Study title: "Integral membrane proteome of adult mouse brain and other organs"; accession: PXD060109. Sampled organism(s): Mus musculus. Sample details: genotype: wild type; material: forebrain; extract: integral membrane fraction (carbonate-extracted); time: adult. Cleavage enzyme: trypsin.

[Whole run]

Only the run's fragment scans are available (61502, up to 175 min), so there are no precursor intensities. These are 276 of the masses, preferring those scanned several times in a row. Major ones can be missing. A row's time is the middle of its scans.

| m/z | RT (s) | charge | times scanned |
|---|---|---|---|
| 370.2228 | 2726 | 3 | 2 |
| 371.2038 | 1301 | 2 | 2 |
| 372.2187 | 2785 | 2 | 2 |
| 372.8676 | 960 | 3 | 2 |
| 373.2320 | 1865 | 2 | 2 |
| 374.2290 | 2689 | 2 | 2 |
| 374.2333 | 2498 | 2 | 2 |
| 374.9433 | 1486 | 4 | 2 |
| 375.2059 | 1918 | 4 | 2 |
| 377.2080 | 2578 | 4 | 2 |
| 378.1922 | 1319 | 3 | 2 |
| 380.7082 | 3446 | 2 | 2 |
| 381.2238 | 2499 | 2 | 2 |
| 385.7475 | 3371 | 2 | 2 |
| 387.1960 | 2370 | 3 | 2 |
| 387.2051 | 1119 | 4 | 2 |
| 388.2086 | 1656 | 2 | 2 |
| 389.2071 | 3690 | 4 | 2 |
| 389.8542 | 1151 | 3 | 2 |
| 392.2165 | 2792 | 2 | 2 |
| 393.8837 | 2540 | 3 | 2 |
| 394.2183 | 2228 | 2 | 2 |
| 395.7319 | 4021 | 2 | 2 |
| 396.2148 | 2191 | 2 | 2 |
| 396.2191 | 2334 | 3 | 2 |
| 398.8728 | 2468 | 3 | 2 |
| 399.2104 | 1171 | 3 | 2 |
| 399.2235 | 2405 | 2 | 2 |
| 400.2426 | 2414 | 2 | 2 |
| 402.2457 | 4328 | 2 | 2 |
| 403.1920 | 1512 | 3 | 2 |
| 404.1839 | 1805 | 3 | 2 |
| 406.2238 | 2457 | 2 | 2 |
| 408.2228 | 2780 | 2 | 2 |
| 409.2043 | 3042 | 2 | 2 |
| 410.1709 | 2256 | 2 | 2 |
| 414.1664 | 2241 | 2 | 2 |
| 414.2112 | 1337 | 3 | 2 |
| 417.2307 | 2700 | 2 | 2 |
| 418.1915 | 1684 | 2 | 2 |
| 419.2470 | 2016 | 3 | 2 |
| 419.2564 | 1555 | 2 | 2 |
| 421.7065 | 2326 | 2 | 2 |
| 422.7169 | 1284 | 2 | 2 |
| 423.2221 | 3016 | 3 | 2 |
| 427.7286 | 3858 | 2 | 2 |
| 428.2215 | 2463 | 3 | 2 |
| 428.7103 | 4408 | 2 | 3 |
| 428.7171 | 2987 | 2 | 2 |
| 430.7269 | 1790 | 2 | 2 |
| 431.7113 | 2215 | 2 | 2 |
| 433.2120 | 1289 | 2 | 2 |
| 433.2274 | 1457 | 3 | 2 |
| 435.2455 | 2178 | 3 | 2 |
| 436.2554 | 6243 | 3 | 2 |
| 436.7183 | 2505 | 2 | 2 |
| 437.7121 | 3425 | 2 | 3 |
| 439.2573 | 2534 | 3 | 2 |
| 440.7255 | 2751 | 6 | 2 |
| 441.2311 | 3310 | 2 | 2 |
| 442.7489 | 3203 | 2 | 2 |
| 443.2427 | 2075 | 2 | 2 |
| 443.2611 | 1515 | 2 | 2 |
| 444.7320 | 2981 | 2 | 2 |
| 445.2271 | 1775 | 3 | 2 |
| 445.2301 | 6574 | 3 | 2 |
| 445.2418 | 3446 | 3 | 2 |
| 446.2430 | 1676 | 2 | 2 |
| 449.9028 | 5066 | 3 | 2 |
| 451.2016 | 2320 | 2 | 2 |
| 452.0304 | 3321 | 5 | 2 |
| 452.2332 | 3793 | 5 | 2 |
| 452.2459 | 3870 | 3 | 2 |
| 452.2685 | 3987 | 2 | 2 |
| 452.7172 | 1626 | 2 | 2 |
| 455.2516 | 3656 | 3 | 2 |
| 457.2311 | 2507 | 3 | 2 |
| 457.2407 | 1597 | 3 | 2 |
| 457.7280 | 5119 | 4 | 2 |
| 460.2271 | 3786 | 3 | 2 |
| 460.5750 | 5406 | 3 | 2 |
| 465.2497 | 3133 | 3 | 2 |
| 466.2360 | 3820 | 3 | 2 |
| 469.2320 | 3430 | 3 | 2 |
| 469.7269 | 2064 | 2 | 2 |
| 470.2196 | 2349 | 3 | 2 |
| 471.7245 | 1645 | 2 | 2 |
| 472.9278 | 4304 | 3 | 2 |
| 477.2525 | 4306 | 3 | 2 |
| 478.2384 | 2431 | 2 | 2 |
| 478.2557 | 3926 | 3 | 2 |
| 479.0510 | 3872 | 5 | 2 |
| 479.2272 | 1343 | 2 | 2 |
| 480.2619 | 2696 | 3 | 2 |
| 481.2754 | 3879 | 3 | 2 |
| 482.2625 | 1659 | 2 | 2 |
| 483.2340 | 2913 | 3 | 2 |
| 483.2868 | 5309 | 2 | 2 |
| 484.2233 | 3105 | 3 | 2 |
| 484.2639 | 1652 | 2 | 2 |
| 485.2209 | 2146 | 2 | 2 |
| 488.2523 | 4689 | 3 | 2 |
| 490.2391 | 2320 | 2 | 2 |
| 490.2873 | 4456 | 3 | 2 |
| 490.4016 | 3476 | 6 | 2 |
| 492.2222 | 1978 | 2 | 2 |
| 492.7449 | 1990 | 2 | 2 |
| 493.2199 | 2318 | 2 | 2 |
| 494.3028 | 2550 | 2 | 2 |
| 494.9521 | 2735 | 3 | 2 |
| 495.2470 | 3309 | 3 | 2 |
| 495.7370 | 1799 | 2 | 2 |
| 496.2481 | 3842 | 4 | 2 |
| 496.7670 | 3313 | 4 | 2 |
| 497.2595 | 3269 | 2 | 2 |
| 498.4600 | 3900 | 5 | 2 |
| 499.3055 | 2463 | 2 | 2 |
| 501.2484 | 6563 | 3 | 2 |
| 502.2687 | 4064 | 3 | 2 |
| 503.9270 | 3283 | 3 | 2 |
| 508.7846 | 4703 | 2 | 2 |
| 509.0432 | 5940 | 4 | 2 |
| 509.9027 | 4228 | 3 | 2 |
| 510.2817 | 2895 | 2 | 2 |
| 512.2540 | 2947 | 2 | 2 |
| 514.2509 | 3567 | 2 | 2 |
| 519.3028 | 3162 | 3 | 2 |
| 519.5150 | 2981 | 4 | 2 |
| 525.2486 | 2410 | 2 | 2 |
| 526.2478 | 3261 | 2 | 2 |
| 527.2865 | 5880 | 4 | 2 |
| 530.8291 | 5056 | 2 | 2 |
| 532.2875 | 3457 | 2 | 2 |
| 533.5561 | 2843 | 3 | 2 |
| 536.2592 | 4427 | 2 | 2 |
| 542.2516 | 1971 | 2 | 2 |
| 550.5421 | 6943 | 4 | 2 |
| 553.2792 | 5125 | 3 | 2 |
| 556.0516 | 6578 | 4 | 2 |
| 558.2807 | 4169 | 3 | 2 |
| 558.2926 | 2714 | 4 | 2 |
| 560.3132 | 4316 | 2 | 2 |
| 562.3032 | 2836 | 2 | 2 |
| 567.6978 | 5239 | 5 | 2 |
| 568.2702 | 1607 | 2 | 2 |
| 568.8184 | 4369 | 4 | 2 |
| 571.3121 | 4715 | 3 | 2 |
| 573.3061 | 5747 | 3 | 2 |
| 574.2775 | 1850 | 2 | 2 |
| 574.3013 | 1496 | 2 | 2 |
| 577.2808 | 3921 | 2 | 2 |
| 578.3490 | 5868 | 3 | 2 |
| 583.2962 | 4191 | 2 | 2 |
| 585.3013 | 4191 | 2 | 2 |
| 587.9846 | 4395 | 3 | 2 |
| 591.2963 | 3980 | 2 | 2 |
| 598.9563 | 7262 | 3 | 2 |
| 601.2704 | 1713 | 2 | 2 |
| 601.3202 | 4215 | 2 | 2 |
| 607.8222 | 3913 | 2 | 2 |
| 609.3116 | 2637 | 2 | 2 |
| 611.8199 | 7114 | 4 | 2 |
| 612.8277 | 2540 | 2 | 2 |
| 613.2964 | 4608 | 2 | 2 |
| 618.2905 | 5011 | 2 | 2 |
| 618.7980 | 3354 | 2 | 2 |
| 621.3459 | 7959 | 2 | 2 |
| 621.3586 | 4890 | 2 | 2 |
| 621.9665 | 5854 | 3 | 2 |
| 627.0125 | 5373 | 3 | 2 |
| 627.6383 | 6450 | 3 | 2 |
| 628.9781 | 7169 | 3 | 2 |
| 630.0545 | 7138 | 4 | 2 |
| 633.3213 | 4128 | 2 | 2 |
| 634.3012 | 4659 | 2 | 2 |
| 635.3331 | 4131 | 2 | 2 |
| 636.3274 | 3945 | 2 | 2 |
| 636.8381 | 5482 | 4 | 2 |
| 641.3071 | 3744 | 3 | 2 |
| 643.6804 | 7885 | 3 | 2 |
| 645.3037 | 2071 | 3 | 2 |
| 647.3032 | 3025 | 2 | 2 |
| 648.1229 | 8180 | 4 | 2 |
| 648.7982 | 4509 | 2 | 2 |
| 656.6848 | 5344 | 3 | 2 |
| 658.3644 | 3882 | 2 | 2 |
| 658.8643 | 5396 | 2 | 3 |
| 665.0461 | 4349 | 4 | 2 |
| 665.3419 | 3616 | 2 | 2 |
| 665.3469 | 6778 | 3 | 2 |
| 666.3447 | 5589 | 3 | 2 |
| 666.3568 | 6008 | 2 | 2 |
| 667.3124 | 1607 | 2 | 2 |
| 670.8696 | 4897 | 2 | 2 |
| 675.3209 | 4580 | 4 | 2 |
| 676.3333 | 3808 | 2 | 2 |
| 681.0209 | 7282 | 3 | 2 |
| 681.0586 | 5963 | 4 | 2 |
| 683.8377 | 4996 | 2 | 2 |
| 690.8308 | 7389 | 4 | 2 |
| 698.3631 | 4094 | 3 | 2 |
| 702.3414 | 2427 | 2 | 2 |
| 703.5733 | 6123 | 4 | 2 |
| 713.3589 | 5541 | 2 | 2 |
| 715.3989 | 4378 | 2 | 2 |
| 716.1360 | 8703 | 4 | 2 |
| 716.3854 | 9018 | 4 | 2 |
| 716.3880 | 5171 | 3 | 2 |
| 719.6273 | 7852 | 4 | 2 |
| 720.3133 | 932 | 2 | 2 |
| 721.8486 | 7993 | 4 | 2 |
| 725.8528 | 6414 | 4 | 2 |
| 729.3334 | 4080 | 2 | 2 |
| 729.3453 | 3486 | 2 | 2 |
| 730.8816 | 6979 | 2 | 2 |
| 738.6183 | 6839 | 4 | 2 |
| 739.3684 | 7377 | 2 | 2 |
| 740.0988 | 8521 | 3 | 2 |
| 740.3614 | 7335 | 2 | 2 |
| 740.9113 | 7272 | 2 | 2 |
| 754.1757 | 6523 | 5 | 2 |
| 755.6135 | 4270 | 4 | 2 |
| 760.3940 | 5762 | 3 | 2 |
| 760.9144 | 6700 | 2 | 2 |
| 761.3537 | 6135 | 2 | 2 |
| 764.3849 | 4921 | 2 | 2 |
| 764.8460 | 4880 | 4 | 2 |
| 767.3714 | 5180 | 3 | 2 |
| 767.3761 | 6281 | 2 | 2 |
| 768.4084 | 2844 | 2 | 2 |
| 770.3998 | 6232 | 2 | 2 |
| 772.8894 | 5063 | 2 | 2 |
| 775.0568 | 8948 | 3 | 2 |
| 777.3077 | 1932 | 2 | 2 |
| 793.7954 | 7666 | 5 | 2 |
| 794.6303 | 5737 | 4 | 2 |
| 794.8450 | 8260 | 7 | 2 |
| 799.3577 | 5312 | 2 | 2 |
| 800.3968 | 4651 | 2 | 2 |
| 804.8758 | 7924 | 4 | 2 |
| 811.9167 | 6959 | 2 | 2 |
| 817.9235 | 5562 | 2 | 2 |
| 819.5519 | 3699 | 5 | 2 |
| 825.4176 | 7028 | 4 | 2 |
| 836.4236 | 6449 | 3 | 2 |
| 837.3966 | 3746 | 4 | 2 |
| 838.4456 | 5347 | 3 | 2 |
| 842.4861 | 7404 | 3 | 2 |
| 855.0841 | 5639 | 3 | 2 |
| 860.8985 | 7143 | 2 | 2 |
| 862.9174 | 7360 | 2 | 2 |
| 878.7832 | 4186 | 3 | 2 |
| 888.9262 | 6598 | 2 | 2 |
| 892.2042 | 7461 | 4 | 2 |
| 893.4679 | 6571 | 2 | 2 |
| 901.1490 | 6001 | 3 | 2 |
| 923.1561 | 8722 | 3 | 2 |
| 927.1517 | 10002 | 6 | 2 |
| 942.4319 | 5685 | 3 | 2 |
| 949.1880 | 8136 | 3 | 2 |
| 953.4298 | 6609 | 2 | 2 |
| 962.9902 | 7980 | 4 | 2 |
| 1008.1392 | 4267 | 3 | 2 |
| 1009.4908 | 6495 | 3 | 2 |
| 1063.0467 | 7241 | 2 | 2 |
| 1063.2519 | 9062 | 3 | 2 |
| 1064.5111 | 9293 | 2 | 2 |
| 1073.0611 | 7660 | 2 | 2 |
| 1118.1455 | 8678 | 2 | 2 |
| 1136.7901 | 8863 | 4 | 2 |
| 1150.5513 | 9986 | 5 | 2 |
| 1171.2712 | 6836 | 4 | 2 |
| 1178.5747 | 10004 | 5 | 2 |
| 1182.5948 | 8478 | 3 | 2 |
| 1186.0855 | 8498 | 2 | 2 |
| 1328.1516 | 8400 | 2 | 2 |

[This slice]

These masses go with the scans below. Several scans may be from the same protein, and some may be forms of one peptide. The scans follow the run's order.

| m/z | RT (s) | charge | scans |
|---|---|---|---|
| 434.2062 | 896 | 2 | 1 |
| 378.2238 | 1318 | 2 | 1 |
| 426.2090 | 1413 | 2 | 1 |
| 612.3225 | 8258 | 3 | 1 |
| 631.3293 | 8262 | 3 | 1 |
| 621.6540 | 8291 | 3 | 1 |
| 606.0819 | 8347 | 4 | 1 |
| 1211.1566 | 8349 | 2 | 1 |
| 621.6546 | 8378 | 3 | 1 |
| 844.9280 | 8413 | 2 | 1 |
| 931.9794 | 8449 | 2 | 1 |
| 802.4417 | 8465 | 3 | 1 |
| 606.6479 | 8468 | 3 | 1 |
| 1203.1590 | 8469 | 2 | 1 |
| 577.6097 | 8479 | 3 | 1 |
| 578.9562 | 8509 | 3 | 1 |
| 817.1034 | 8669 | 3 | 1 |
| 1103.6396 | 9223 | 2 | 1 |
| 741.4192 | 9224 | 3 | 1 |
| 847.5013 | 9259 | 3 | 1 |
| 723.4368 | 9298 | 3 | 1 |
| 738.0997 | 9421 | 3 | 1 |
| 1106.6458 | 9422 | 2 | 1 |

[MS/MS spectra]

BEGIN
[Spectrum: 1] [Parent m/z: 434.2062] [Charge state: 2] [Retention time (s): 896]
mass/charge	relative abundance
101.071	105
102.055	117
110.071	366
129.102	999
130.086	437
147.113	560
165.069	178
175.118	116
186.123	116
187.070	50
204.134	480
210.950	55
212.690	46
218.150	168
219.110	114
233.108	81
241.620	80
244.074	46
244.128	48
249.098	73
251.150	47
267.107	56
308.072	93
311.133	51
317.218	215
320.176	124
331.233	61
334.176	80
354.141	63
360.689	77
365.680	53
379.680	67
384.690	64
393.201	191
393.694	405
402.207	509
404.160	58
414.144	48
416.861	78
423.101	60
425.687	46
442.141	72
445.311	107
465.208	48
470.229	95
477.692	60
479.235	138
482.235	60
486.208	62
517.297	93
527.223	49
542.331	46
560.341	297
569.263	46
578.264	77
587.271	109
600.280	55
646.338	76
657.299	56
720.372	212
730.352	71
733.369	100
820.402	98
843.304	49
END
Proposed sequence: M(ox)C(cam)DKLGK - almost certain, 99%
Protein: Excitatory amino acid transporter 2 (Slc1a2, P43006)
Fragment annotation: 129.102 [y1-H2O], 147.113 [y1], 402.207 [prec-CH4SO²⁺], 204.134 [y2], 130.086 [y1-NH3], 560.341 [y5], 317.218 [y3], 720.372 [y6], 186.123 [y2-H2O], 445.311 [y4], 308.072 [b2], 360.689 [y6²⁺], 423.101 [b3], 404.160 [int C(cam)DK], 657.299 [b6-CH4SO], 600.280 [b5-CH4SO], 542.331 [y5-H2O], 244.074 [b2-CH4SO]
Likely also present: KSEHSSEGELAK [z=3] - 218.150 [y2], 331.233 [y3], 482.235 [b4], 517.297 [y5], 569.263 [b5], 646.338 [y6], 733.369 [y7], 820.402 [y8]

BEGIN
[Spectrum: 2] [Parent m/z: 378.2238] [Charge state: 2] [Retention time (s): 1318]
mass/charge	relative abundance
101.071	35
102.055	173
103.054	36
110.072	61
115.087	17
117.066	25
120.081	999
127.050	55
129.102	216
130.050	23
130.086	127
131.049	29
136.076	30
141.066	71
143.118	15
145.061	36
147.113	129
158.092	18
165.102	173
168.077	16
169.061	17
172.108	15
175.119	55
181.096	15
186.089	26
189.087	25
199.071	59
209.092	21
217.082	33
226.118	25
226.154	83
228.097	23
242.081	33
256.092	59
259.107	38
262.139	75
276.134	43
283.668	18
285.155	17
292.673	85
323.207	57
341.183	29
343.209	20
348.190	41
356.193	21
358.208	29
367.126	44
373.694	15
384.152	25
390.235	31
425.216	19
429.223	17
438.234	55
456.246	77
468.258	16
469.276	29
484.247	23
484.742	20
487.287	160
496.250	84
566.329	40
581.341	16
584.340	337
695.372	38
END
Proposed sequence: unidentified

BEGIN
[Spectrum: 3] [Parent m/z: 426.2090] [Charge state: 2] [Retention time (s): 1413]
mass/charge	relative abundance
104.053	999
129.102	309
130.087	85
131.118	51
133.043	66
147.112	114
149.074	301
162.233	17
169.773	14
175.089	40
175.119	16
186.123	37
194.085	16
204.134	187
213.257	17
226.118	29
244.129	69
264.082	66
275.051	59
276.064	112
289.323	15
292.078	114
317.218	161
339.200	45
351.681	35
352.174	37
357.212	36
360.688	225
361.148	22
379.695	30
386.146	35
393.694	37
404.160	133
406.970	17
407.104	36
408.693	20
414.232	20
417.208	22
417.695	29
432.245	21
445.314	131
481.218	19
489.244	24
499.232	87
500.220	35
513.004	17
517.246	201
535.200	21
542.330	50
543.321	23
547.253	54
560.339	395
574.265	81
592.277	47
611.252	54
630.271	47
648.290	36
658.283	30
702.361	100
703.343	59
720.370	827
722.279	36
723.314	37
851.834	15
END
Against scan 1, this peptide measures about 15.99 Da lighter. Recurring here: that scan's y1, y2, y3, y4, y5, y6 and y6²⁺. Moved by the same mass: that scan's b2 to 292.078, b3 to 407.104.
Proposed sequence: MC(cam)DKLGK - almost certain, 99%
Protein: Excitatory amino acid transporter 2 (Slc1a2, P43006)
Fragment annotation: 104.053 [M immonium], 720.370 [y6], 560.339 [y5], 129.102 [y1-H2O], 360.688 [y6²⁺], 517.246 [int C(cam)DKL], 204.134 [y2], 317.218 [y3], 404.160 [int C(cam)DK], 445.314 [y4], 292.078 [b2], 147.112 [y1], 276.064 [int C(cam)D], 702.361 [y6-H2O], 130.087 [y1-NH3], 244.129 [int DK], 133.043 [C(cam) immonium], 264.082 [a2], 703.343 [y6-NH3], 542.330 [y5-H2O], 630.271 [b5-H2O], 186.123 [y2-H2O], 352.174 [y6-NH3²⁺], 357.212 [int DKL], 407.104 [b3], 648.290 [b5], 351.681 [y6-H2O²⁺], 417.695 [prec-NH3²⁺], 417.208 [prec-H2O²⁺], 535.200 [b4], 414.232 [int DKLG]

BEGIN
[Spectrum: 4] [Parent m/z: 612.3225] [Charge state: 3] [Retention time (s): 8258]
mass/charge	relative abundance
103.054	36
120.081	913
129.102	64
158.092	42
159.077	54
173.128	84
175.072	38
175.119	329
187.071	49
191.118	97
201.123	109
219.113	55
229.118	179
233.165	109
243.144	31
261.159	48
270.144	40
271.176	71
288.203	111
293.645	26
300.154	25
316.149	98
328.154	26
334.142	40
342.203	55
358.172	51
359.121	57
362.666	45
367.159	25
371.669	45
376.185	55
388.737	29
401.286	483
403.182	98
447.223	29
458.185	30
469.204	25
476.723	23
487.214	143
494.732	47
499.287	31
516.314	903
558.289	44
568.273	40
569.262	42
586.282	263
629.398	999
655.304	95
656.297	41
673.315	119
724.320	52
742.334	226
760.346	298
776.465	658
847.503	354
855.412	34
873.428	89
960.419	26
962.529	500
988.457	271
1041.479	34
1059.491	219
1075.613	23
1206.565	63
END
Proposed sequence: KNDEVSSLDAFLDLIR - almost certain, 99%
Protein: Excitatory amino acid transporter 2 (Slc1a2, P43006)
Fragment annotation: 629.398 [y5], 120.081 [F immonium], 516.314 [y4], 776.465 [y6], 962.529 [y8], 401.286 [y3], 847.503 [y7], 175.119 [y1], 760.346 [b7], 988.457 [b9], 586.282 [b5], 742.334 [b7-H2O], 1059.491 [b10], 229.118 [int EV], 487.214 [b4], 673.315 [b6], 288.203 [y2], 233.165 [int FL-CO], 201.123 [int SL], 316.149 [int EVS], 403.182 [int EVSS], 191.118 [int AF-CO], 655.304 [b6-H2O], 873.428 [b8], 173.128 [int SL-CO], 271.176 [y2-NH3], 1206.565 [b11], 359.121 [int NDE], 219.113 [int AF], 376.185 [int FLD], 342.203 [int LDL], 159.077 [int DA-CO], 358.172 [b3], 187.071 [int DA], 261.159 [int FL], 494.732 [b9²⁺], 371.669 [b7-H2O²⁺], 558.289 [a5], 158.092 [y1-NH3], 568.273 [b5-H2O], 334.142 [int DAF], 175.072 [int SS], 855.412 [b8-H2O], 1041.479 [b10-H2O], 499.287 [y4-NH3], 243.144 [b2], 458.185 [int NDEV], 388.737 [y6²⁺], 447.223 [int LDAF], 328.154 [b6-H2O²⁺], 293.645 [b5²⁺], 300.154 [int LDA], 469.204 [b4-H2O], 1075.613 [y9]

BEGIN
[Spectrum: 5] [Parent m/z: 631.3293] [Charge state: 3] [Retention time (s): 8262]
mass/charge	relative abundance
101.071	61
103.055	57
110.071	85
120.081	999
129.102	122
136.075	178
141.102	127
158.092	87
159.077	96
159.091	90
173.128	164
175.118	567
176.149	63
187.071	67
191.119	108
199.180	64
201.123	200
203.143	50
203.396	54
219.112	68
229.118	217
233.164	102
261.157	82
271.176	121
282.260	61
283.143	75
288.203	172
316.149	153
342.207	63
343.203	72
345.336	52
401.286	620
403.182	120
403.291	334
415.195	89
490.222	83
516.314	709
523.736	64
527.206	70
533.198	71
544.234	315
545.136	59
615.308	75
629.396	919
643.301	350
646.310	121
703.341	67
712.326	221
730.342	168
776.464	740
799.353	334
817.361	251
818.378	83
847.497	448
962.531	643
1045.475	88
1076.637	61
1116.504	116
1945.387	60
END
Compared with scan 4, this peptide measures about 57.02 Da heavier. The peaks in common include that scan's y1, y2, y3, y4, y5, y6, y7 and y8. Moved by the same mass: that scan's b3 to 415.195, b4 to 544.234, b5 to 643.301, b6 to 730.342, b7 to 817.361.
Proposed sequence: (cam)-KNDEVSSLDAFLDLIR - about even, 60%; else KND(cam)EVSSLDAFLDLIR - less likely, 10%
Protein: Excitatory amino acid transporter 2 (Slc1a2, P43006), if the peptide is right
Fragment annotation for the leading candidate: 120.081 [F immonium], 629.396 [y5], 776.464 [y6], 516.314 [y4], 962.531 [y8], 401.286 [y3], 175.118 [y1], 847.497 [y7], 643.301 [b5], 799.353 [b7-H2O], 544.234 [b4], 817.361 [b7], 712.326 [b6-H2O], 229.118 [int EV], 201.123 [int SL], 288.203 [y2], 730.342 [b6], 173.128 [int SL-CO], 316.149 [int EVS], 271.176 [y2-NH3], 403.182 [int EVSS], 1116.504 [b10], 191.119 [int AF-CO], 233.164 [int FL-CO], 159.077 [int DA-CO], 415.195 [b3], 1045.475 [b9], 158.092 [y1-NH3], 261.157 [int FL], 283.143 [b2-NH3], 615.308 [a5], 527.206 [b4-NH3], 219.112 [int AF], 187.071 [int DA]

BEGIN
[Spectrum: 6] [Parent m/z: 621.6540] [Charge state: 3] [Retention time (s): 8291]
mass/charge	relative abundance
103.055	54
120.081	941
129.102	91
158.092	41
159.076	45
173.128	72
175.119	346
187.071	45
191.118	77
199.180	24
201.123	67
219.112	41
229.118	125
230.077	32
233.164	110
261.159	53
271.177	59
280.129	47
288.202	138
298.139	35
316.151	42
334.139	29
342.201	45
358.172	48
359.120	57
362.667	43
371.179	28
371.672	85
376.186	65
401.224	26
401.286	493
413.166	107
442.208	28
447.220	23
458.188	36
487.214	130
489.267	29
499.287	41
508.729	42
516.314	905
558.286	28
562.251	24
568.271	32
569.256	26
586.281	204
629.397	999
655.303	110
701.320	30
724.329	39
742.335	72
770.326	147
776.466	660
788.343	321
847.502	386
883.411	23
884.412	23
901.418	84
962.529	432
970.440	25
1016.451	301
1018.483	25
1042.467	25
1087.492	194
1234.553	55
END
Against scan 4, the neutral mass is about 27.99 Da heavier. Recurring here: that scan's y1, y2, y3, y4, y5, y6, y7 and y8. Moved by the same mass, divided by the ion's charge: scan 4's b7 to 788.343, b8 to 901.418, b9 to 1016.451, b9²⁺ to 508.729, b10 to 1087.492.
Proposed sequence: KNDEVSS(fo)LDAFLDLIR - more likely than not, 70%; else KNDEVS(fo)SLDAFLDLIR - less likely, 20%
Protein: Excitatory amino acid transporter 2 (Slc1a2, P43006)
Fragment annotation for the leading candidate: 629.397 [y5], 120.081 [F immonium], 516.314 [y4], 776.466 [y6], 401.286 [y3], 962.529 [y8], 847.502 [y7], 175.119 [y1], 788.343 [b7], 1016.451 [b9], 586.281 [b5], 1087.492 [b10], 770.326 [b7-H2O], 288.202 [y2], 487.214 [b4], 229.118 [int EV], 655.303 [b6-H2O], 233.164 [int FL-CO], 901.418 [b8], 191.118 [int AF-CO], 201.123 [int EV-CO], 376.186 [int FLD], 271.177 [y2-NH3], 359.120 [int NDE], 1234.553 [b11], 261.159 [int FL], 358.172 [b3], 159.076 [int DA-CO], 342.201 [int LDL], 187.071 [int DA], 508.729 [b9²⁺], 316.151 [int EVS], 158.092 [y1-NH3], 499.287 [y4-NH3], 219.112 [int AF], 458.188 [int NDEV], 298.139 [int EVS-H2O], 568.271 [b5-H2O], 230.077 [int ND], 489.267 [int FLDL], 334.139 [int DAF], 442.208 [b8-H2O²⁺], 558.286 [a5], 569.256 [b5-NH3], 884.412 [b8-H2O iso1], 883.411 [b8-H2O], 447.220 [int LDAF]

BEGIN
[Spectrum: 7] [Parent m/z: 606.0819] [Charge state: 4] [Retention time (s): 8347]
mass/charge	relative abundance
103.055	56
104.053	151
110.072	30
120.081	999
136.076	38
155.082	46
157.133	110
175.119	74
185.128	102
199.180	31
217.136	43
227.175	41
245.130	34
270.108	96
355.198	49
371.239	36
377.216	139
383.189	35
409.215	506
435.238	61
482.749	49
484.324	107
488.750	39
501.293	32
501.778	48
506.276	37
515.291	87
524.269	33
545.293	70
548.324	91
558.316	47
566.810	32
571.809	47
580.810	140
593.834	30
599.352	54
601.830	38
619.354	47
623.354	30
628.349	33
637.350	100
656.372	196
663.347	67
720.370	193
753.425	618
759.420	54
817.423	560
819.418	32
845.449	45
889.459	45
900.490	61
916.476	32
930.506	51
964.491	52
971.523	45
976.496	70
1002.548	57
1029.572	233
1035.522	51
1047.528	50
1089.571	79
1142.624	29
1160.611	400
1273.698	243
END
Proposed sequence: LASPIHPDVVMLIAFPGDILM(ox)R - almost certain, 99%
Protein: Excitatory amino acid transporter 2 (Slc1a2, P43006)
Fragment annotation: 120.081 [F immonium], 753.425 [y7-CH4SO], 817.423 [y7], 409.215 [y7²⁺], 1160.611 [b11], 1273.698 [b12], 1029.572 [b10], 656.372 [y6-CH4SO], 720.370 [y6], 104.053 [M immonium], 580.810 [b11²⁺], 377.216 [y7-CH4SO²⁺], 157.133 [a2], 484.324 [y4-CH4SO], 185.128 [b2], 637.350 [b12²⁺], 270.108 [int PGD], 548.324 [y4], 515.291 [b10²⁺], 175.119 [y1], 663.347 [y5], 435.238 [y3], 900.490 [y8-CH4SO], 599.352 [y5-CH4SO], 964.491 [y8], 1035.522 [y9], 930.506 [b9], 482.749 [y8²⁺], 619.354 [b6], 571.809 [b11-H2O²⁺], 155.082 [int PG], 217.136 [int ML-CO], 227.175 [int LI], 601.830 [prec-NH3⁴⁺], 371.239 [y3-CH4SO], 383.189 [int PGDI], 245.130 [int ML], 628.349 [b12-H2O²⁺], 199.180 [int LI-CO], 110.072 [H immonium]

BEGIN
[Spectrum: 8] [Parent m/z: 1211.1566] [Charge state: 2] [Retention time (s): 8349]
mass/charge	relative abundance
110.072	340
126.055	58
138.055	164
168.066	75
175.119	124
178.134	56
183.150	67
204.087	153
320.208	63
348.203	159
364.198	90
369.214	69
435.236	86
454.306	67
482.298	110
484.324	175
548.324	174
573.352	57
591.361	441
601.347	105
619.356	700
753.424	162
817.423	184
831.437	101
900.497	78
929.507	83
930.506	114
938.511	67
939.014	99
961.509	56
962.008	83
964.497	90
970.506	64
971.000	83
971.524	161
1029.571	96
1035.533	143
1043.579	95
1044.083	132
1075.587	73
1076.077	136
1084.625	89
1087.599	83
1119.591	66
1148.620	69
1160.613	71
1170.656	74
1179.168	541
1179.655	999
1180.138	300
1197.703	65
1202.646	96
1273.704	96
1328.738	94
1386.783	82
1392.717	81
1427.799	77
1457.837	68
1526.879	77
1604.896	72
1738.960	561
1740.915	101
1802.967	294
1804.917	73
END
Same neutral mass as scan 7, in a different charge state and at about the same time. Recurring here: that scan's b11, b12, y1, y3, y4, y7, y8 and y9.
Proposed sequence: LASPIHPDVVMLIAFPGDILM(ox)R - almost certain, 99%
Protein: Excitatory amino acid transporter 2 (Slc1a2, P43006)
Fragment annotation: 619.356 [b6], 1738.960 [y16-CH4SO], 591.361 [a6], 110.072 [H immonium], 1802.967 [y16], 817.423 [y7], 484.324 [y4-CH4SO], 548.324 [y4], 753.424 [y7-CH4SO], 348.203 [int PIH], 1035.533 [y9], 1044.083 [y19-CH4SO²⁺ iso1], 175.119 [y1], 930.506 [b9], 482.298 [b5], 601.347 [b6-H2O], 831.437 [b8], 939.014 [y17-CH4SO²⁺ iso1], 1273.704 [b12], 1029.571 [b10], 1202.646 [prec-NH3²⁺], 1043.579 [y19-CH4SO²⁺], 1328.738 [y12-CH4SO], 964.497 [y8], 435.236 [y3], 971.000 [y17²⁺ iso1], 962.008 [y17-NH3²⁺], 1386.783 [b13], 1392.717 [y12], 900.497 [y8-CH4SO], 1526.879 [y14-CH4SO], 1075.587 [y19²⁺], 1604.896 [b15], 1160.613 [b11], 1148.620 [y10], 369.214 [b4], 1457.837 [b14], 454.306 [a5], 938.511 [y17-CH4SO²⁺], 1197.703 [y11-CH4SO], 970.506 [y17²⁺], 961.509 [y17-H2O²⁺]

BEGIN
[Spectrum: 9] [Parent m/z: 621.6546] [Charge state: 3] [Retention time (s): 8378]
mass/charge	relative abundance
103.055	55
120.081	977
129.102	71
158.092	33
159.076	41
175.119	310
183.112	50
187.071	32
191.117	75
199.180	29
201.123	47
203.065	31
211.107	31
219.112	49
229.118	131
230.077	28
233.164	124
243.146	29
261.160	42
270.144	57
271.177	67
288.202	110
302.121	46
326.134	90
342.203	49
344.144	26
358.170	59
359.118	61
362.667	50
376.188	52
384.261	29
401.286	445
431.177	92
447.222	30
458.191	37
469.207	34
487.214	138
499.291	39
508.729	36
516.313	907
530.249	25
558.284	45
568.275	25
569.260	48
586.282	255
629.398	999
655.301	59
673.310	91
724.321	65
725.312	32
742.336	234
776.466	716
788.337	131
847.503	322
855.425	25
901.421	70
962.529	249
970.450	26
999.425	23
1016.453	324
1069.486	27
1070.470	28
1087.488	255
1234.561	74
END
Against scan 4, the neutral mass is about 28.00 Da heavier. Shared peaks include scan 4's y1, y2, y3, y4, y5, y6, y7 and y8. Shifted by that mass, divided by the ion's charge: scan 4's b7 to 788.337, b8 to 901.421, b9 to 1016.453, b9²⁺ to 508.729, b10 to 1087.488.
Proposed sequence: KNDEVSS(fo)LDAFLDLIR - highly likely, 85%
Protein: Excitatory amino acid transporter 2 (Slc1a2, P43006)
Fragment annotation: 629.398 [y5], 120.081 [F immonium], 516.313 [y4], 776.466 [y6], 401.286 [y3], 1016.453 [b9], 847.503 [y7], 175.119 [y1], 586.282 [b5], 1087.488 [b10], 962.529 [y8], 487.214 [b4], 788.337 [b7], 229.118 [int EV], 233.164 [int FL-CO], 288.202 [y2], 431.177 [int DEVS], 673.310 [b6], 326.134 [int DEV-H2O], 191.117 [int AF-CO], 1234.561 [b11], 901.421 [b8], 271.177 [y2-NH3], 359.118 [int NDE], 358.170 [b3], 655.301 [b6-H2O], 376.188 [int FLD], 219.112 [int AF], 342.203 [int LDL], 569.260 [b5-NH3], 201.123 [int EV-CO], 558.284 [a5], 261.160 [int FL], 159.076 [int DA-CO], 499.291 [y4-NH3], 458.191 [int NDEV], 508.729 [b9²⁺], 469.207 [b4-H2O], 158.092 [y1-NH3], 187.071 [int DA], 203.065 [int SS(fo)], 211.107 [int EV-H2O], 447.222 [int LDAF], 384.261 [y3-NH3], 243.146 [b2], 230.077 [int ND], 1070.470 [b10-NH3], 1069.486 [b10-H2O], 344.144 [int DEV], 568.275 [b5-H2O], 999.425 [b9-NH3]

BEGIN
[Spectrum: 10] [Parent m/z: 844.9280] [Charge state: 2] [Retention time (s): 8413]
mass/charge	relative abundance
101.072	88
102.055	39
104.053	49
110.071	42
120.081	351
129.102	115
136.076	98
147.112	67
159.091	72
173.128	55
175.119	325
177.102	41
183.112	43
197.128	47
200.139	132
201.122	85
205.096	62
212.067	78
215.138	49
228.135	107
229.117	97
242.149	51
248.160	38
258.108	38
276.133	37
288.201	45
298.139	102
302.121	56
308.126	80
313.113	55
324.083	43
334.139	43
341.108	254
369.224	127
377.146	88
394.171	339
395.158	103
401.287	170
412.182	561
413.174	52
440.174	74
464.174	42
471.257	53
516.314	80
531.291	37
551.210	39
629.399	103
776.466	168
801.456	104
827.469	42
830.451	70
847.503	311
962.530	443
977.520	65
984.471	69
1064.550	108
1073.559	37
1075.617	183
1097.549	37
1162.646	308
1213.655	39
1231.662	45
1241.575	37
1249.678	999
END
Relative to scan 4, this peptide measures about 146.10 Da lighter. Shared peaks include that scan's y2, y3, y4, y5, y6, y7, y8 and y9. Shifted by that mass: scan 4's b3 to 212.067 (b2 here), b4 to 341.108 (b3 here), b5 to 440.174 (b4 here).
Proposed sequence: ND(-h2o)EVSSLDAFLDLIR - more likely than not, 80%; else NDE(-h2o)VSSLDAFLDLIR - less likely, 5%
Protein: Excitatory amino acid transporter 2 (Slc1a2, P43006)
Fragment annotation for the leading candidate: 1249.678 [y11], 412.182 [a4], 962.530 [y8], 120.081 [F immonium], 175.119 [y1], 847.503 [y7], 1162.646 [y10], 341.108 [b3], 1075.617 [y9], 401.287 [y3], 776.466 [y6], 629.399 [y5], 229.117 [int EV], 201.122 [int SL], 516.314 [y4], 212.067 [b2], 440.174 [b4], 173.128 [int SL-CO], 313.113 [a3], 1231.662 [y11-H2O], 288.201 [y2], 183.112 [int SL-H2O], 324.083 [b3-NH3], 334.139 [int DAF], 102.055 [E immonium]

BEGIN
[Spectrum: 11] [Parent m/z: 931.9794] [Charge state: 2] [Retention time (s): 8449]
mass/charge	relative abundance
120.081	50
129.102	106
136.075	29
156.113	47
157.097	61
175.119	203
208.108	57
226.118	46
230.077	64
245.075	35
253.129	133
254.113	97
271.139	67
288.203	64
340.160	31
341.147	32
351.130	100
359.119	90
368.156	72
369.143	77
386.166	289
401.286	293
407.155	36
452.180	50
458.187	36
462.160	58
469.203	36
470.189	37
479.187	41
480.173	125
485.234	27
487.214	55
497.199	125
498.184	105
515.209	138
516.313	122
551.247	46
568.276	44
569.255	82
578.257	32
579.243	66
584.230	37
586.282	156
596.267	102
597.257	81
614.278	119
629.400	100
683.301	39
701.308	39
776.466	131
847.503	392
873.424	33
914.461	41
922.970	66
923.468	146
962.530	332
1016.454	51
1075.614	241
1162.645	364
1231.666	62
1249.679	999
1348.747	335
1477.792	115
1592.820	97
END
The same neutral mass as scan 9, in a different charge state. A modification may sit on another residue here, which would move the fragments between the two sites. The peaks in common include scan 9's y1, y2, y3, y4, y5, y6, y7 and y8.
Proposed sequence: (fo)-KNDEVSSLDAFLDLIR - highly likely, 90%
Protein: Excitatory amino acid transporter 2 (Slc1a2, P43006)
Fragment annotation: 1249.679 [y11], 847.503 [y7], 1162.645 [y10], 1348.747 [y12], 962.530 [y8], 401.286 [y3], 386.166 [b3], 1075.614 [y9], 175.119 [y1], 586.282 [a5], 923.468 [prec-NH3²⁺], 515.209 [b4], 253.129 [b2-H2O], 776.466 [y6], 497.199 [b4-H2O], 516.313 [y4], 614.278 [b5], 1477.792 [y13], 129.102 [a1], 498.184 [b4-NH3], 596.267 [b5-H2O], 629.400 [y5], 1592.820 [y14], 254.113 [b2-NH3], 359.119 [int NDE], 597.257 [b5-NH3], 369.143 [b3-NH3], 368.156 [b3-H2O], 271.139 [b2], 922.970 [prec-H2O²⁺], 230.077 [int ND], 288.203 [y2], 1231.666 [y11-H2O], 157.097 [b1], 487.214 [a4], 1016.454 [b9], 120.081 [F immonium], 701.308 [b6], 683.301 [b6-H2O], 458.187 [int NDEV], 245.075 [int DE]

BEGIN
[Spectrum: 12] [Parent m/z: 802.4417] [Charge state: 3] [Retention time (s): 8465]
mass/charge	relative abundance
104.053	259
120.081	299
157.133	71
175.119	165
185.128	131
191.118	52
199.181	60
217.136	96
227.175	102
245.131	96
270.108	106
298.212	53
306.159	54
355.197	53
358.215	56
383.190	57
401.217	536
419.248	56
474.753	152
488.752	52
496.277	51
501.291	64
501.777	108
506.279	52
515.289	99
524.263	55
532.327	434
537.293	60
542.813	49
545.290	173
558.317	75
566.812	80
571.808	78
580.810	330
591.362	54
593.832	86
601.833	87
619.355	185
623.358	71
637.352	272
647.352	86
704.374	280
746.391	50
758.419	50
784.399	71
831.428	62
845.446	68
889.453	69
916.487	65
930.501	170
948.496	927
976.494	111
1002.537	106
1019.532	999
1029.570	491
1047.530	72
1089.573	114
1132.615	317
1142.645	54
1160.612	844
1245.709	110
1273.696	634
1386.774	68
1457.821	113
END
Relative to scan 7, this peptide measures about 16.00 Da lighter. Recurring here: scan 7's b9, b10, b10²⁺, b11, b11²⁺, b12, b12²⁺ and y1. Moved by the same mass, divided by the ion's charge: that scan's y3 to 419.248, y4 to 532.327, y5 to 647.352, y6 to 704.374, y7²⁺ to 401.217.
Proposed sequence: LASPIHPDVVMLIAFPGDILMR - almost certain, 99%
Protein: Excitatory amino acid transporter 2 (Slc1a2, P43006)
Fragment annotation: 1019.532 [y9], 948.496 [y8], 1160.612 [b11], 1273.696 [b12], 401.217 [y7²⁺], 1029.570 [b10], 532.327 [y4], 580.810 [b11²⁺], 1132.615 [y10], 120.081 [F immonium], 704.374 [y6], 637.352 [b12²⁺], 104.053 [M immonium], 619.355 [b6], 930.501 [b9], 175.119 [y1], 474.753 [y8²⁺], 185.128 [b2], 1457.821 [b14], 1245.709 [y11], 270.108 [int PGD], 227.175 [int LI], 515.289 [b10²⁺], 245.131 [int ML], 217.136 [int ML-CO], 647.352 [y5], 566.812 [y10²⁺], 571.808 [b11-H2O²⁺], 784.399 [y7-NH3], 623.358 [y11²⁺], 157.133 [a2], 1386.774 [b13], 831.428 [b8], 199.181 [int LI-CO], 383.190 [int PGDI], 358.215 [int MLI], 419.248 [y3], 591.362 [a6], 306.159 [y2], 298.212 [int LIA], 506.279 [b10-H2O²⁺], 496.277 [int PGDIL]

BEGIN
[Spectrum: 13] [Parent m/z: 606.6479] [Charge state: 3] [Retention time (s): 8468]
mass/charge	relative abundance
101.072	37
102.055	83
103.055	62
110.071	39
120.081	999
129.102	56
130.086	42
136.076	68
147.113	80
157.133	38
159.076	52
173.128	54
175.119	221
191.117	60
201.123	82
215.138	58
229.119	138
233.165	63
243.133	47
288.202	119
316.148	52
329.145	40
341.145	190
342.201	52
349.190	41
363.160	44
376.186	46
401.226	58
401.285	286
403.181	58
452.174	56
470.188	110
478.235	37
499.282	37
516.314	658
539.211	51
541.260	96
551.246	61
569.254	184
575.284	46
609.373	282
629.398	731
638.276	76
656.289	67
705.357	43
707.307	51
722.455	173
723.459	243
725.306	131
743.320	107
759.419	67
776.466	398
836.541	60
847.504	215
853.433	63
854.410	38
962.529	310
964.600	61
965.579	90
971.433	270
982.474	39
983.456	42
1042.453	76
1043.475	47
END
Compared with scan 4, this peptide measures about 17.02 Da lighter. Recurring here: scan 4's y1, y2, y3, y4, y5, y6, y7 and y8. Shifted by that mass: that scan's b3 to 341.145, b4 to 470.188, b5 to 569.254, b6 to 656.289, b7 to 743.320.
Proposed sequence: KN(-nh3)DEVSSLDAFLDLIR - more likely than not, 70%
Protein: Excitatory amino acid transporter 2 (Slc1a2, P43006), if the peptide is right
Fragment annotation: 120.081 [F immonium], 629.398 [y5], 516.314 [y4], 776.466 [y6], 962.529 [y8], 401.285 [y3], 971.433 [b9], 175.119 [y1], 847.504 [y7], 341.145 [b3], 569.254 [b5], 229.119 [int EV], 725.306 [b7-H2O], 288.202 [y2], 470.188 [b4], 743.320 [b7], 541.260 [a5], 102.055 [E immonium], 201.123 [int SL], 638.276 [b6-H2O], 656.289 [b6], 551.246 [b5-H2O], 403.181 [int EVSS], 452.174 [b4-H2O], 173.128 [int SL-CO], 316.148 [int EVS], 342.201 [int LDL], 376.186 [int FLD], 363.160 [b7-H2O²⁺], 499.282 [y4-NH3]

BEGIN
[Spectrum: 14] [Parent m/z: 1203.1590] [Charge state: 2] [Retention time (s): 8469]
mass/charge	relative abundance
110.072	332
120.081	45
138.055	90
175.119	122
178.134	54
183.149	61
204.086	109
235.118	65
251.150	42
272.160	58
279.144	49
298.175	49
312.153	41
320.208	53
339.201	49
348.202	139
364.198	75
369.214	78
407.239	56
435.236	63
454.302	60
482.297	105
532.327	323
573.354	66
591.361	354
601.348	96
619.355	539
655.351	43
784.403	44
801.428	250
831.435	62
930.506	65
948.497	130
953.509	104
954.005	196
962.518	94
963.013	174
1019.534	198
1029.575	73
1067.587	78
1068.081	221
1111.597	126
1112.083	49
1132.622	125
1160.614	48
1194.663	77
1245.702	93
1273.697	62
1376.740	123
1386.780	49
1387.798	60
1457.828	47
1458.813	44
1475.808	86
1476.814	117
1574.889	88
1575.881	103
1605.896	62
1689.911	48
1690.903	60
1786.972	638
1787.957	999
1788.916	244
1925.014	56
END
Same neutral mass as scan 12, at another charge and at about the same time. Shared peaks include that scan's b13, b14, y1, y4, y8, y9, y10 and y11.
Proposed sequence: LASPIHPDVVMLIAFPGDILMR - almost certain, 99%
Protein: Excitatory amino acid transporter 2 (Slc1a2, P43006)
Fragment annotation: 1786.972 [y16], 619.355 [b6], 591.361 [a6], 110.072 [H immonium], 532.327 [y4], 801.428 [y7], 1019.534 [y9], 954.005 [y17-NH3²⁺], 963.013 [y17²⁺ iso1], 348.202 [int PIH], 948.497 [y8], 1132.622 [y10], 1376.740 [y12], 175.119 [y1], 1476.814 [y13 iso1], 482.297 [b5], 953.509 [y17-H2O²⁺], 1575.881 [y14 iso1], 601.348 [b6-H2O], 962.518 [y17²⁺], 1245.702 [y11], 1574.889 [y14], 1475.808 [y13], 1067.587 [y19²⁺], 369.214 [b4], 1029.575 [b10], 235.118 [int HP], 930.506 [b9], 435.236 [int SPIH], 1273.697 [b12], 831.435 [b8], 454.302 [a5], 1690.903 [y15 iso1], 272.160 [b3], 1386.780 [b13], 298.175 [int SPI], 1689.911 [y15], 1160.614 [b11], 1457.828 [b14], 120.081 [F immonium], 784.403 [y7-NH3], 655.351 [int PDVVML], 251.150 [int IH], 312.153 [int PDV]

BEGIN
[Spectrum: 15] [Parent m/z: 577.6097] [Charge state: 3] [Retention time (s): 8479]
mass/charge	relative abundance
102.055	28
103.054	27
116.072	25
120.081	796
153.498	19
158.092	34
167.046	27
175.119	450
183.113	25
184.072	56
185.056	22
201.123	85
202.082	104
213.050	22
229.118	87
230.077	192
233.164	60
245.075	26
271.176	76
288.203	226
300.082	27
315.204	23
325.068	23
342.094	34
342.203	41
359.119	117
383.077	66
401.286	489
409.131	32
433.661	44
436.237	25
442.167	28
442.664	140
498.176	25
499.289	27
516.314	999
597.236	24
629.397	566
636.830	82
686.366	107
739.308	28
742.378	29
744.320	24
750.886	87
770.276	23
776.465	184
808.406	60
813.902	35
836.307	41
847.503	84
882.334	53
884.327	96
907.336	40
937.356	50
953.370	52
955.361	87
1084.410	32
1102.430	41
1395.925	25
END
Relative to scan 4, this peptide measures about 104.14 Da lighter. The peaks in common include that scan's y1, y2, y3, y4, y5, y6 and y7. Moved by the same mass: that scan's b9 to 884.327 (b8 here), b10 to 955.361 (b9 here), b11 to 1102.430 (b10 here).
Proposed sequence: NDEVSSLDAFLDLIR + an aluminium ion in place of three protons (+23.958 Da) (site open) - highly likely, 90%
Protein: Excitatory amino acid transporter 2 (Slc1a2, P43006)
Fragment annotation: 516.314 [y4], 120.081 [F immonium], 629.397 [y5], 401.286 [y3], 175.119 [y1], 288.203 [y2], 230.077 [b2], 776.465 [y6], 359.119 [b3], 202.082 [a2], 884.327 [b8], 229.118 [int EV], 955.361 [b9], 201.123 [int SL], 847.503 [y7], 271.176 [y2-NH3], 937.356 [b9-H2O], 342.203 [int LDL], 1102.430 [b10], 342.094 [b3-NH3], 158.092 [y1-NH3], 1084.410 [b10-H2O], 742.378 [y13-H2O²⁺], 102.055 [E immonium], 499.289 [y4-NH3], 245.075 [int DE], 183.113 [int SL-H2O], 315.204 [y5²⁺], 213.050 [b2-NH3]

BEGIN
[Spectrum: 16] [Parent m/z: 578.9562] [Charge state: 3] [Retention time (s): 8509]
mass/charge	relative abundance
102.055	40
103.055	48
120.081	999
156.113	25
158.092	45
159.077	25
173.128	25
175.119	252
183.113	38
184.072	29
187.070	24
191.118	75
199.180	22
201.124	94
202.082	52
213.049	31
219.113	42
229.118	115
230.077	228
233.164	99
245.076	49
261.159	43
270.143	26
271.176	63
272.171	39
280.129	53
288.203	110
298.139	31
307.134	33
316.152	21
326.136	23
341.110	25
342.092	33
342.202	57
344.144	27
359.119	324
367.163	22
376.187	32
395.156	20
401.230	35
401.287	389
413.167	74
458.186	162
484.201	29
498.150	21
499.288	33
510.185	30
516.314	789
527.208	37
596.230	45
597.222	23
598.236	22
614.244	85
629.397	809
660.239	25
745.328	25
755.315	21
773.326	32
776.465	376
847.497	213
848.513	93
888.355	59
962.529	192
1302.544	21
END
Relative to scan 9, the neutral mass is about 128.10 Da lighter. Shared peaks include that scan's y1, y2, y3, y4, y5, y6, y7 and y8. Shifted by that mass: that scan's b3 to 230.077 (b2 here), b4 to 359.119 (b3 here), b5 to 458.186 (b4 here), b7 to 660.239 (b6 here), b8 to 773.326 (b7 here).
Proposed sequence: NDEVSS(fo)LDAFLDLIR - more likely than not, 80%; else NDEVS(fo)SLDAFLDLIR - less likely, 5%
Protein: Excitatory amino acid transporter 2 (Slc1a2, P43006)
Fragment annotation for the leading candidate: 120.081 [F immonium], 629.397 [y5], 516.314 [y4], 401.287 [y3], 776.465 [y6], 359.119 [b3], 175.119 [y1], 230.077 [b2], 847.497 [y7], 962.529 [y8], 458.186 [b4], 229.118 [int EV], 288.203 [y2], 233.164 [int FL-CO], 201.124 [int EV-CO], 191.118 [int AF-CO], 271.176 [y2-NH3], 888.355 [b8], 342.202 [int LDL], 202.082 [a2], 245.076 [int DE], 158.092 [y1-NH3], 261.159 [int FL], 219.113 [int AF], 102.055 [E immonium], 527.208 [b5-H2O], 499.288 [y4-NH3], 342.092 [b3-NH3], 773.326 [b7], 376.187 [int FLD], 213.049 [b2-NH3], 298.139 [int EVS-H2O], 344.144 [int DEV], 159.077 [int DA-CO], 341.110 [b3-H2O], 660.239 [b6], 187.070 [int DA], 326.136 [int DEV-H2O], 316.152 [int EVS], 755.315 [b7-H2O]

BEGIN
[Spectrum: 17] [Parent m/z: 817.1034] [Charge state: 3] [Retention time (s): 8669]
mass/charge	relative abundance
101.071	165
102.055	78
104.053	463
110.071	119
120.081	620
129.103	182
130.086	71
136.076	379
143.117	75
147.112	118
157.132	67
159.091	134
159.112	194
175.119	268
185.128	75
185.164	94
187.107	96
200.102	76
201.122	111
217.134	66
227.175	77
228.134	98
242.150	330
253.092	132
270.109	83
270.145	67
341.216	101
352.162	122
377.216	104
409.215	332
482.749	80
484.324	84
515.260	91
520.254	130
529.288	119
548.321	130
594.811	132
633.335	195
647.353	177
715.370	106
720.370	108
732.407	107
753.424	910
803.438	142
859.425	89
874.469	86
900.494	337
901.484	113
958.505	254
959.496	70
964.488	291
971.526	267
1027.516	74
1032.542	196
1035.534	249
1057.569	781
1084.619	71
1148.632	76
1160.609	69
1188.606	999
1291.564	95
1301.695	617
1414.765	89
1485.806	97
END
Against scan 8, the neutral mass is about 27.99 Da heavier. Recurring here: scan 8's y1, y4, y8, y9 and y10. Shifted by that mass: scan 8's b6 to 647.353, b8 to 859.425, b9 to 958.505, b10 to 1057.569, b11 to 1188.606.
Proposed sequence: LAS(fo)PIHPDVVMLIAFPGDILM(ox)R - more likely than not, 80%; else (fo)-LASPIHPDVVMLIAFPGDILM(ox)R - less likely, 5%
Protein: Excitatory amino acid transporter 2 (Slc1a2, P43006)
Fragment annotation for the leading candidate: 1188.606 [b11], 753.424 [y7-CH4SO], 1057.569 [b10], 120.081 [F immonium], 1301.695 [b12], 104.053 [M immonium], 900.494 [y8-CH4SO], 409.215 [y7²⁺], 964.488 [y8], 175.119 [y1], 971.526 [y9-CH4SO], 958.505 [b9], 1035.534 [y9], 647.353 [b6], 594.811 [b11²⁺], 548.321 [y4], 529.288 [b10²⁺], 110.071 [H immonium], 720.370 [y6], 377.216 [y7-CH4SO²⁺], 1485.806 [b14], 1414.765 [b13], 859.425 [b8], 484.324 [y4-CH4SO], 270.109 [int PGD], 482.749 [y8²⁺], 227.175 [int LI], 1148.632 [y10], 185.128 [b2], 1084.619 [y10-CH4SO], 1160.609 [a11], 157.132 [a2]

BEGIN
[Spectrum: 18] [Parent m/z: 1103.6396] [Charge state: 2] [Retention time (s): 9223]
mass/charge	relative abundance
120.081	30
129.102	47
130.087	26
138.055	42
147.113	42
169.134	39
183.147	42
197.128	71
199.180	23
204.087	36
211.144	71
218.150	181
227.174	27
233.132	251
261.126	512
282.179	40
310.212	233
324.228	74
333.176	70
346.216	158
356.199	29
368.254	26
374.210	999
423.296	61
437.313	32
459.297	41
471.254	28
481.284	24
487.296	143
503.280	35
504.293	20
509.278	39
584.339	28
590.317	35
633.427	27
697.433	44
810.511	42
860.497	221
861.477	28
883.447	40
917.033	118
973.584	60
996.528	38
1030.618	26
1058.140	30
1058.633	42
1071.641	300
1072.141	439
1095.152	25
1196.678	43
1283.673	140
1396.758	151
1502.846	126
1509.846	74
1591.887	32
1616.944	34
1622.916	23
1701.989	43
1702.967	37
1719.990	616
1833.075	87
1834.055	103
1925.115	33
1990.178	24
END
Proposed sequence: not identified

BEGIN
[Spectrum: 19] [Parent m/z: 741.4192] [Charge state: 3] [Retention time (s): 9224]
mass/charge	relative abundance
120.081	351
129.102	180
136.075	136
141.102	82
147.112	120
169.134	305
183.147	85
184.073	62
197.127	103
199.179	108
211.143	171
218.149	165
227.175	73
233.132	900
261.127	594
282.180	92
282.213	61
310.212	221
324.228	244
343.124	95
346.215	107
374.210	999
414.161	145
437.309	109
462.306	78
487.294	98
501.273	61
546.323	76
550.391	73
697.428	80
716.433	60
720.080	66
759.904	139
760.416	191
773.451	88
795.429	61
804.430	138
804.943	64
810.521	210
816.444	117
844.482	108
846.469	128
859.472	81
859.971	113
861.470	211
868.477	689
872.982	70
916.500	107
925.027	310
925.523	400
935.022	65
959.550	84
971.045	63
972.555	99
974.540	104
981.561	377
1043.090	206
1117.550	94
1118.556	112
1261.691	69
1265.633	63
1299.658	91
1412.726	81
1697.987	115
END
Proposed sequence: no reliable match

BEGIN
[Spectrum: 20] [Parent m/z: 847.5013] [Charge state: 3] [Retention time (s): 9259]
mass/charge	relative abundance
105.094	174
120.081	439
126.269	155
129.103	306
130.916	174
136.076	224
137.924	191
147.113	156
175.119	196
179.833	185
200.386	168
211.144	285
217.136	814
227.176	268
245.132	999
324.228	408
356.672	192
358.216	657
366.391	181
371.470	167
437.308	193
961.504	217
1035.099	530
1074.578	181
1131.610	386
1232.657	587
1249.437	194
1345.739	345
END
Proposed sequence: MLILPLIISSLITGLSGLDAKASGR via the M+1 peak - highly likely, 90%
Protein: Excitatory amino acid transporter 2 (Slc1a2, P43006)
Fragment annotation: 245.132 [b2], 217.136 [a2], 358.216 [b3], 1232.657 [y13], 1035.099 [y21²⁺], 324.228 [int ILP], 1131.610 [y12], 1345.739 [y14], 211.144 [int LP], 227.176 [int LI], 961.504 [y10], 175.119 [y1], 1074.578 [y11]

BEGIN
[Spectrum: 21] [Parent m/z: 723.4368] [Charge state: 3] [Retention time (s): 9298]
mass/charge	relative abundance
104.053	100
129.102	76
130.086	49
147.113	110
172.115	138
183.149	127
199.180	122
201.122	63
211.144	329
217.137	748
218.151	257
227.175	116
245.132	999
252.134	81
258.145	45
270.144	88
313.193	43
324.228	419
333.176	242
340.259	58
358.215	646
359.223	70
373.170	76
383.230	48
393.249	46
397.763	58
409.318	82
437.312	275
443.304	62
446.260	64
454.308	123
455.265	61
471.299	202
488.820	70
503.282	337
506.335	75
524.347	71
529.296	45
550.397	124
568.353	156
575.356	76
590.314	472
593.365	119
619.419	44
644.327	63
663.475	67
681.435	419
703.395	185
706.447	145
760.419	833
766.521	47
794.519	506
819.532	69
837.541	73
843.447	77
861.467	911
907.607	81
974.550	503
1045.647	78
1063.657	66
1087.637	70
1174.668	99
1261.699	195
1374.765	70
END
Proposed sequence: MLILPLIISSLITGLSGLDAK - almost certain, 99%
Protein: Excitatory amino acid transporter 2 (Slc1a2, P43006)
Fragment annotation: 245.132 [b2], 861.467 [y9], 760.419 [y8], 217.137 [a2], 358.215 [b3], 794.519 [b7], 974.550 [y10], 590.314 [y6], 324.228 [int ILP], 681.435 [b6], 503.282 [y5], 211.144 [int LP], 437.312 [int LILP], 218.151 [y2], 333.176 [y3], 471.299 [b4], 1261.699 [y13], 703.395 [y7], 568.353 [b5], 183.149 [int LP-CO], 199.180 [int LI-CO], 227.175 [int LI], 147.113 [y1], 104.053 [M immonium], 1174.668 [y12], 907.607 [b8], 373.170 [int SGLD], 129.102 [y1-H2O], 524.347 [int PLIIS], 1087.637 [y11], 1063.657 [b10-H2O], 446.260 [y4], 201.122 [y2-NH3], 443.304 [a4], 340.259 [int LIL], 130.086 [y1-NH3], 766.521 [a7], 258.145 [int GLS]

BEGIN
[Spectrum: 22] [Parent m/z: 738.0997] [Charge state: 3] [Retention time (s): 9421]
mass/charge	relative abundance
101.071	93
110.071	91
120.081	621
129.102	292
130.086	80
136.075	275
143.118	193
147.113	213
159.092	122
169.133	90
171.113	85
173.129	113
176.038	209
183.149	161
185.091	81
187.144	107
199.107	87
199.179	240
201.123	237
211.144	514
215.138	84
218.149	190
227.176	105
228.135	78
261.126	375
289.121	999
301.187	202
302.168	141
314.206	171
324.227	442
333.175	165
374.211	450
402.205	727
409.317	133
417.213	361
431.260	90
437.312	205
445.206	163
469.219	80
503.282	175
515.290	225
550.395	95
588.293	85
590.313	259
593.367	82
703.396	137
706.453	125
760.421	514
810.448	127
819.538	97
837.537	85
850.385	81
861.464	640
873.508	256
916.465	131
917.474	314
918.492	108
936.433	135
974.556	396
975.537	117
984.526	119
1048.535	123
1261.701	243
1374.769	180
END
Compared with scan 21, this peptide measures about 43.99 Da heavier. Shared peaks include that scan's y3, y5, y6, y7, y8, y9, y10 and y13. Moved by the same mass: scan 21's b2 to 289.121, b3 to 402.205, b4 to 515.290.
Proposed sequence: (fo)-M(ox)LILPLIISSLITGLSGLDAK - highly likely, 90%
Protein: Excitatory amino acid transporter 2 (Slc1a2, P43006)
Fragment annotation: 289.121 [b2], 402.205 [b3], 861.464 [y9], 211.144 [int LP], 760.421 [y8], 374.211 [a3], 324.227 [int ILP], 974.556 [y10], 261.126 [a2], 129.102 [y1-H2O], 590.313 [y6], 1261.701 [y13], 199.179 [int LI-CO], 201.123 [y2-NH3], 515.290 [b4], 147.113 [y1], 176.038 [b1], 437.312 [int LILP], 143.118 [int GL-CO], 218.149 [y2], 1374.769 [y14], 503.282 [y5], 314.206 [int IIS], 333.175 [y3], 183.149 [int LP-CO], 703.396 [y7], 187.144 [int IT-CO], 227.176 [int LI], 171.113 [int GL], 215.138 [int IT], 130.086 [y1-NH3]

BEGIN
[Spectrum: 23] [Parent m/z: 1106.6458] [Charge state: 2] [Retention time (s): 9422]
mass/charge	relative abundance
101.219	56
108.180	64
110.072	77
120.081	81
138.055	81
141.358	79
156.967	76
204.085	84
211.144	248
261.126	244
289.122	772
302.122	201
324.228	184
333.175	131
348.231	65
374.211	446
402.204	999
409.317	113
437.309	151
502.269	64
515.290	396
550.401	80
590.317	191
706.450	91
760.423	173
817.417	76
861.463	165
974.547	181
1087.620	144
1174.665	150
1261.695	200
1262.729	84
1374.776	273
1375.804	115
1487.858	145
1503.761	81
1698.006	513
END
Same neutral mass as scan 22, in a different charge state and at about the same time. Recurring here: that scan's b4, y3, y6, y8, y9, y10, y13 and y14.
Proposed sequence: (fo)-M(ox)LILPLIISSLITGLSGLDAK - highly likely, 85%
Protein: Excitatory amino acid transporter 2 (Slc1a2, P43006)
Fragment annotation: 402.204 [b3], 289.122 [b2], 1698.006 [y17], 374.211 [a3], 515.290 [b4], 1374.776 [y14], 211.144 [int LP], 261.126 [a2], 1261.695 [y13], 590.317 [y6], 324.228 [int ILP], 974.547 [y10], 760.423 [y8], 861.463 [y9], 437.309 [int LILP], 1174.665 [y12], 1487.858 [y15], 1087.620 [y11], 333.175 [y3]

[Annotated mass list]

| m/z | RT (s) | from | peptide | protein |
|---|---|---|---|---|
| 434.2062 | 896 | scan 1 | M(ox)C(cam)DKLGK | Slc1a2 |
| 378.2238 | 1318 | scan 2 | no label | - |
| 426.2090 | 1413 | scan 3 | MC(cam)DKLGK | Slc1a2 |
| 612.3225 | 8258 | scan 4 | KNDEVSSLDAFLDLIR | Slc1a2 |
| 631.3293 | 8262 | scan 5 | (cam)-KNDEVSSLDAFLDLIR (uncertain) | Slc1a2, if the peptide is right |
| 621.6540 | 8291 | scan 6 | KNDEVSS(fo)LDAFLDLIR (site uncertain) | Slc1a2 |
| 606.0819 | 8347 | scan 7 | LASPIHPDVVMLIAFPGDILM(ox)R | Slc1a2 |
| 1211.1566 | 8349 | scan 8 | LASPIHPDVVMLIAFPGDILM(ox)R | Slc1a2 |
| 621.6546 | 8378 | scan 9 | KNDEVSS(fo)LDAFLDLIR | Slc1a2 |
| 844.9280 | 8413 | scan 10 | ND(-h2o)EVSSLDAFLDLIR (site uncertain) | Slc1a2 |
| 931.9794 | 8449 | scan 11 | (fo)-KNDEVSSLDAFLDLIR | Slc1a2 |
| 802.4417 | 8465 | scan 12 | LASPIHPDVVMLIAFPGDILMR | Slc1a2 |
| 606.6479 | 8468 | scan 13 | KN(-nh3)DEVSSLDAFLDLIR (uncertain) | Slc1a2, if the peptide is right |
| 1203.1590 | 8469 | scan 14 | LASPIHPDVVMLIAFPGDILMR | Slc1a2 |
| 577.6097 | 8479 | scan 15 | NDEVSSLDAFLDLIR with an aluminium ion in place of three protons (+23.958 Da) (unlocalised) | Slc1a2 |
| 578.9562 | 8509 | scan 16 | NDEVSS(fo)LDAFLDLIR (site uncertain) | Slc1a2 |
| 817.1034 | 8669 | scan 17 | LAS(fo)PIHPDVVMLIAFPGDILM(ox)R (site uncertain) | Slc1a2 |
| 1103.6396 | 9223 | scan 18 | no label | - |
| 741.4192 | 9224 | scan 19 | no label | - |
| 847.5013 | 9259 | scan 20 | MLILPLIISSLITGLSGLDAKASGR via the M+1 peak | Slc1a2 |
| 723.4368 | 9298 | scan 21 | MLILPLIISSLITGLSGLDAK | Slc1a2 |
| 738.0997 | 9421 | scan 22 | (fo)-M(ox)LILPLIISSLITGLSGLDAK | Slc1a2 |
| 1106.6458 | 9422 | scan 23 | (fo)-M(ox)LILPLIISSLITGLSGLDAK | Slc1a2 |

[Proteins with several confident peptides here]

- Scans 1, 3, 4, 6, 7, 8, 9, 10, 11, 12, 14, 15, 16, 17, 20, 21, 22 and 23: 6 peptides of Excitatory amino acid transporter 2 (Slc1a2, P43006). These scans cover residues 37-43, 66-87, 91-115 and 158-173 of its 572 residues. Scans 5 and 13 may belong here too.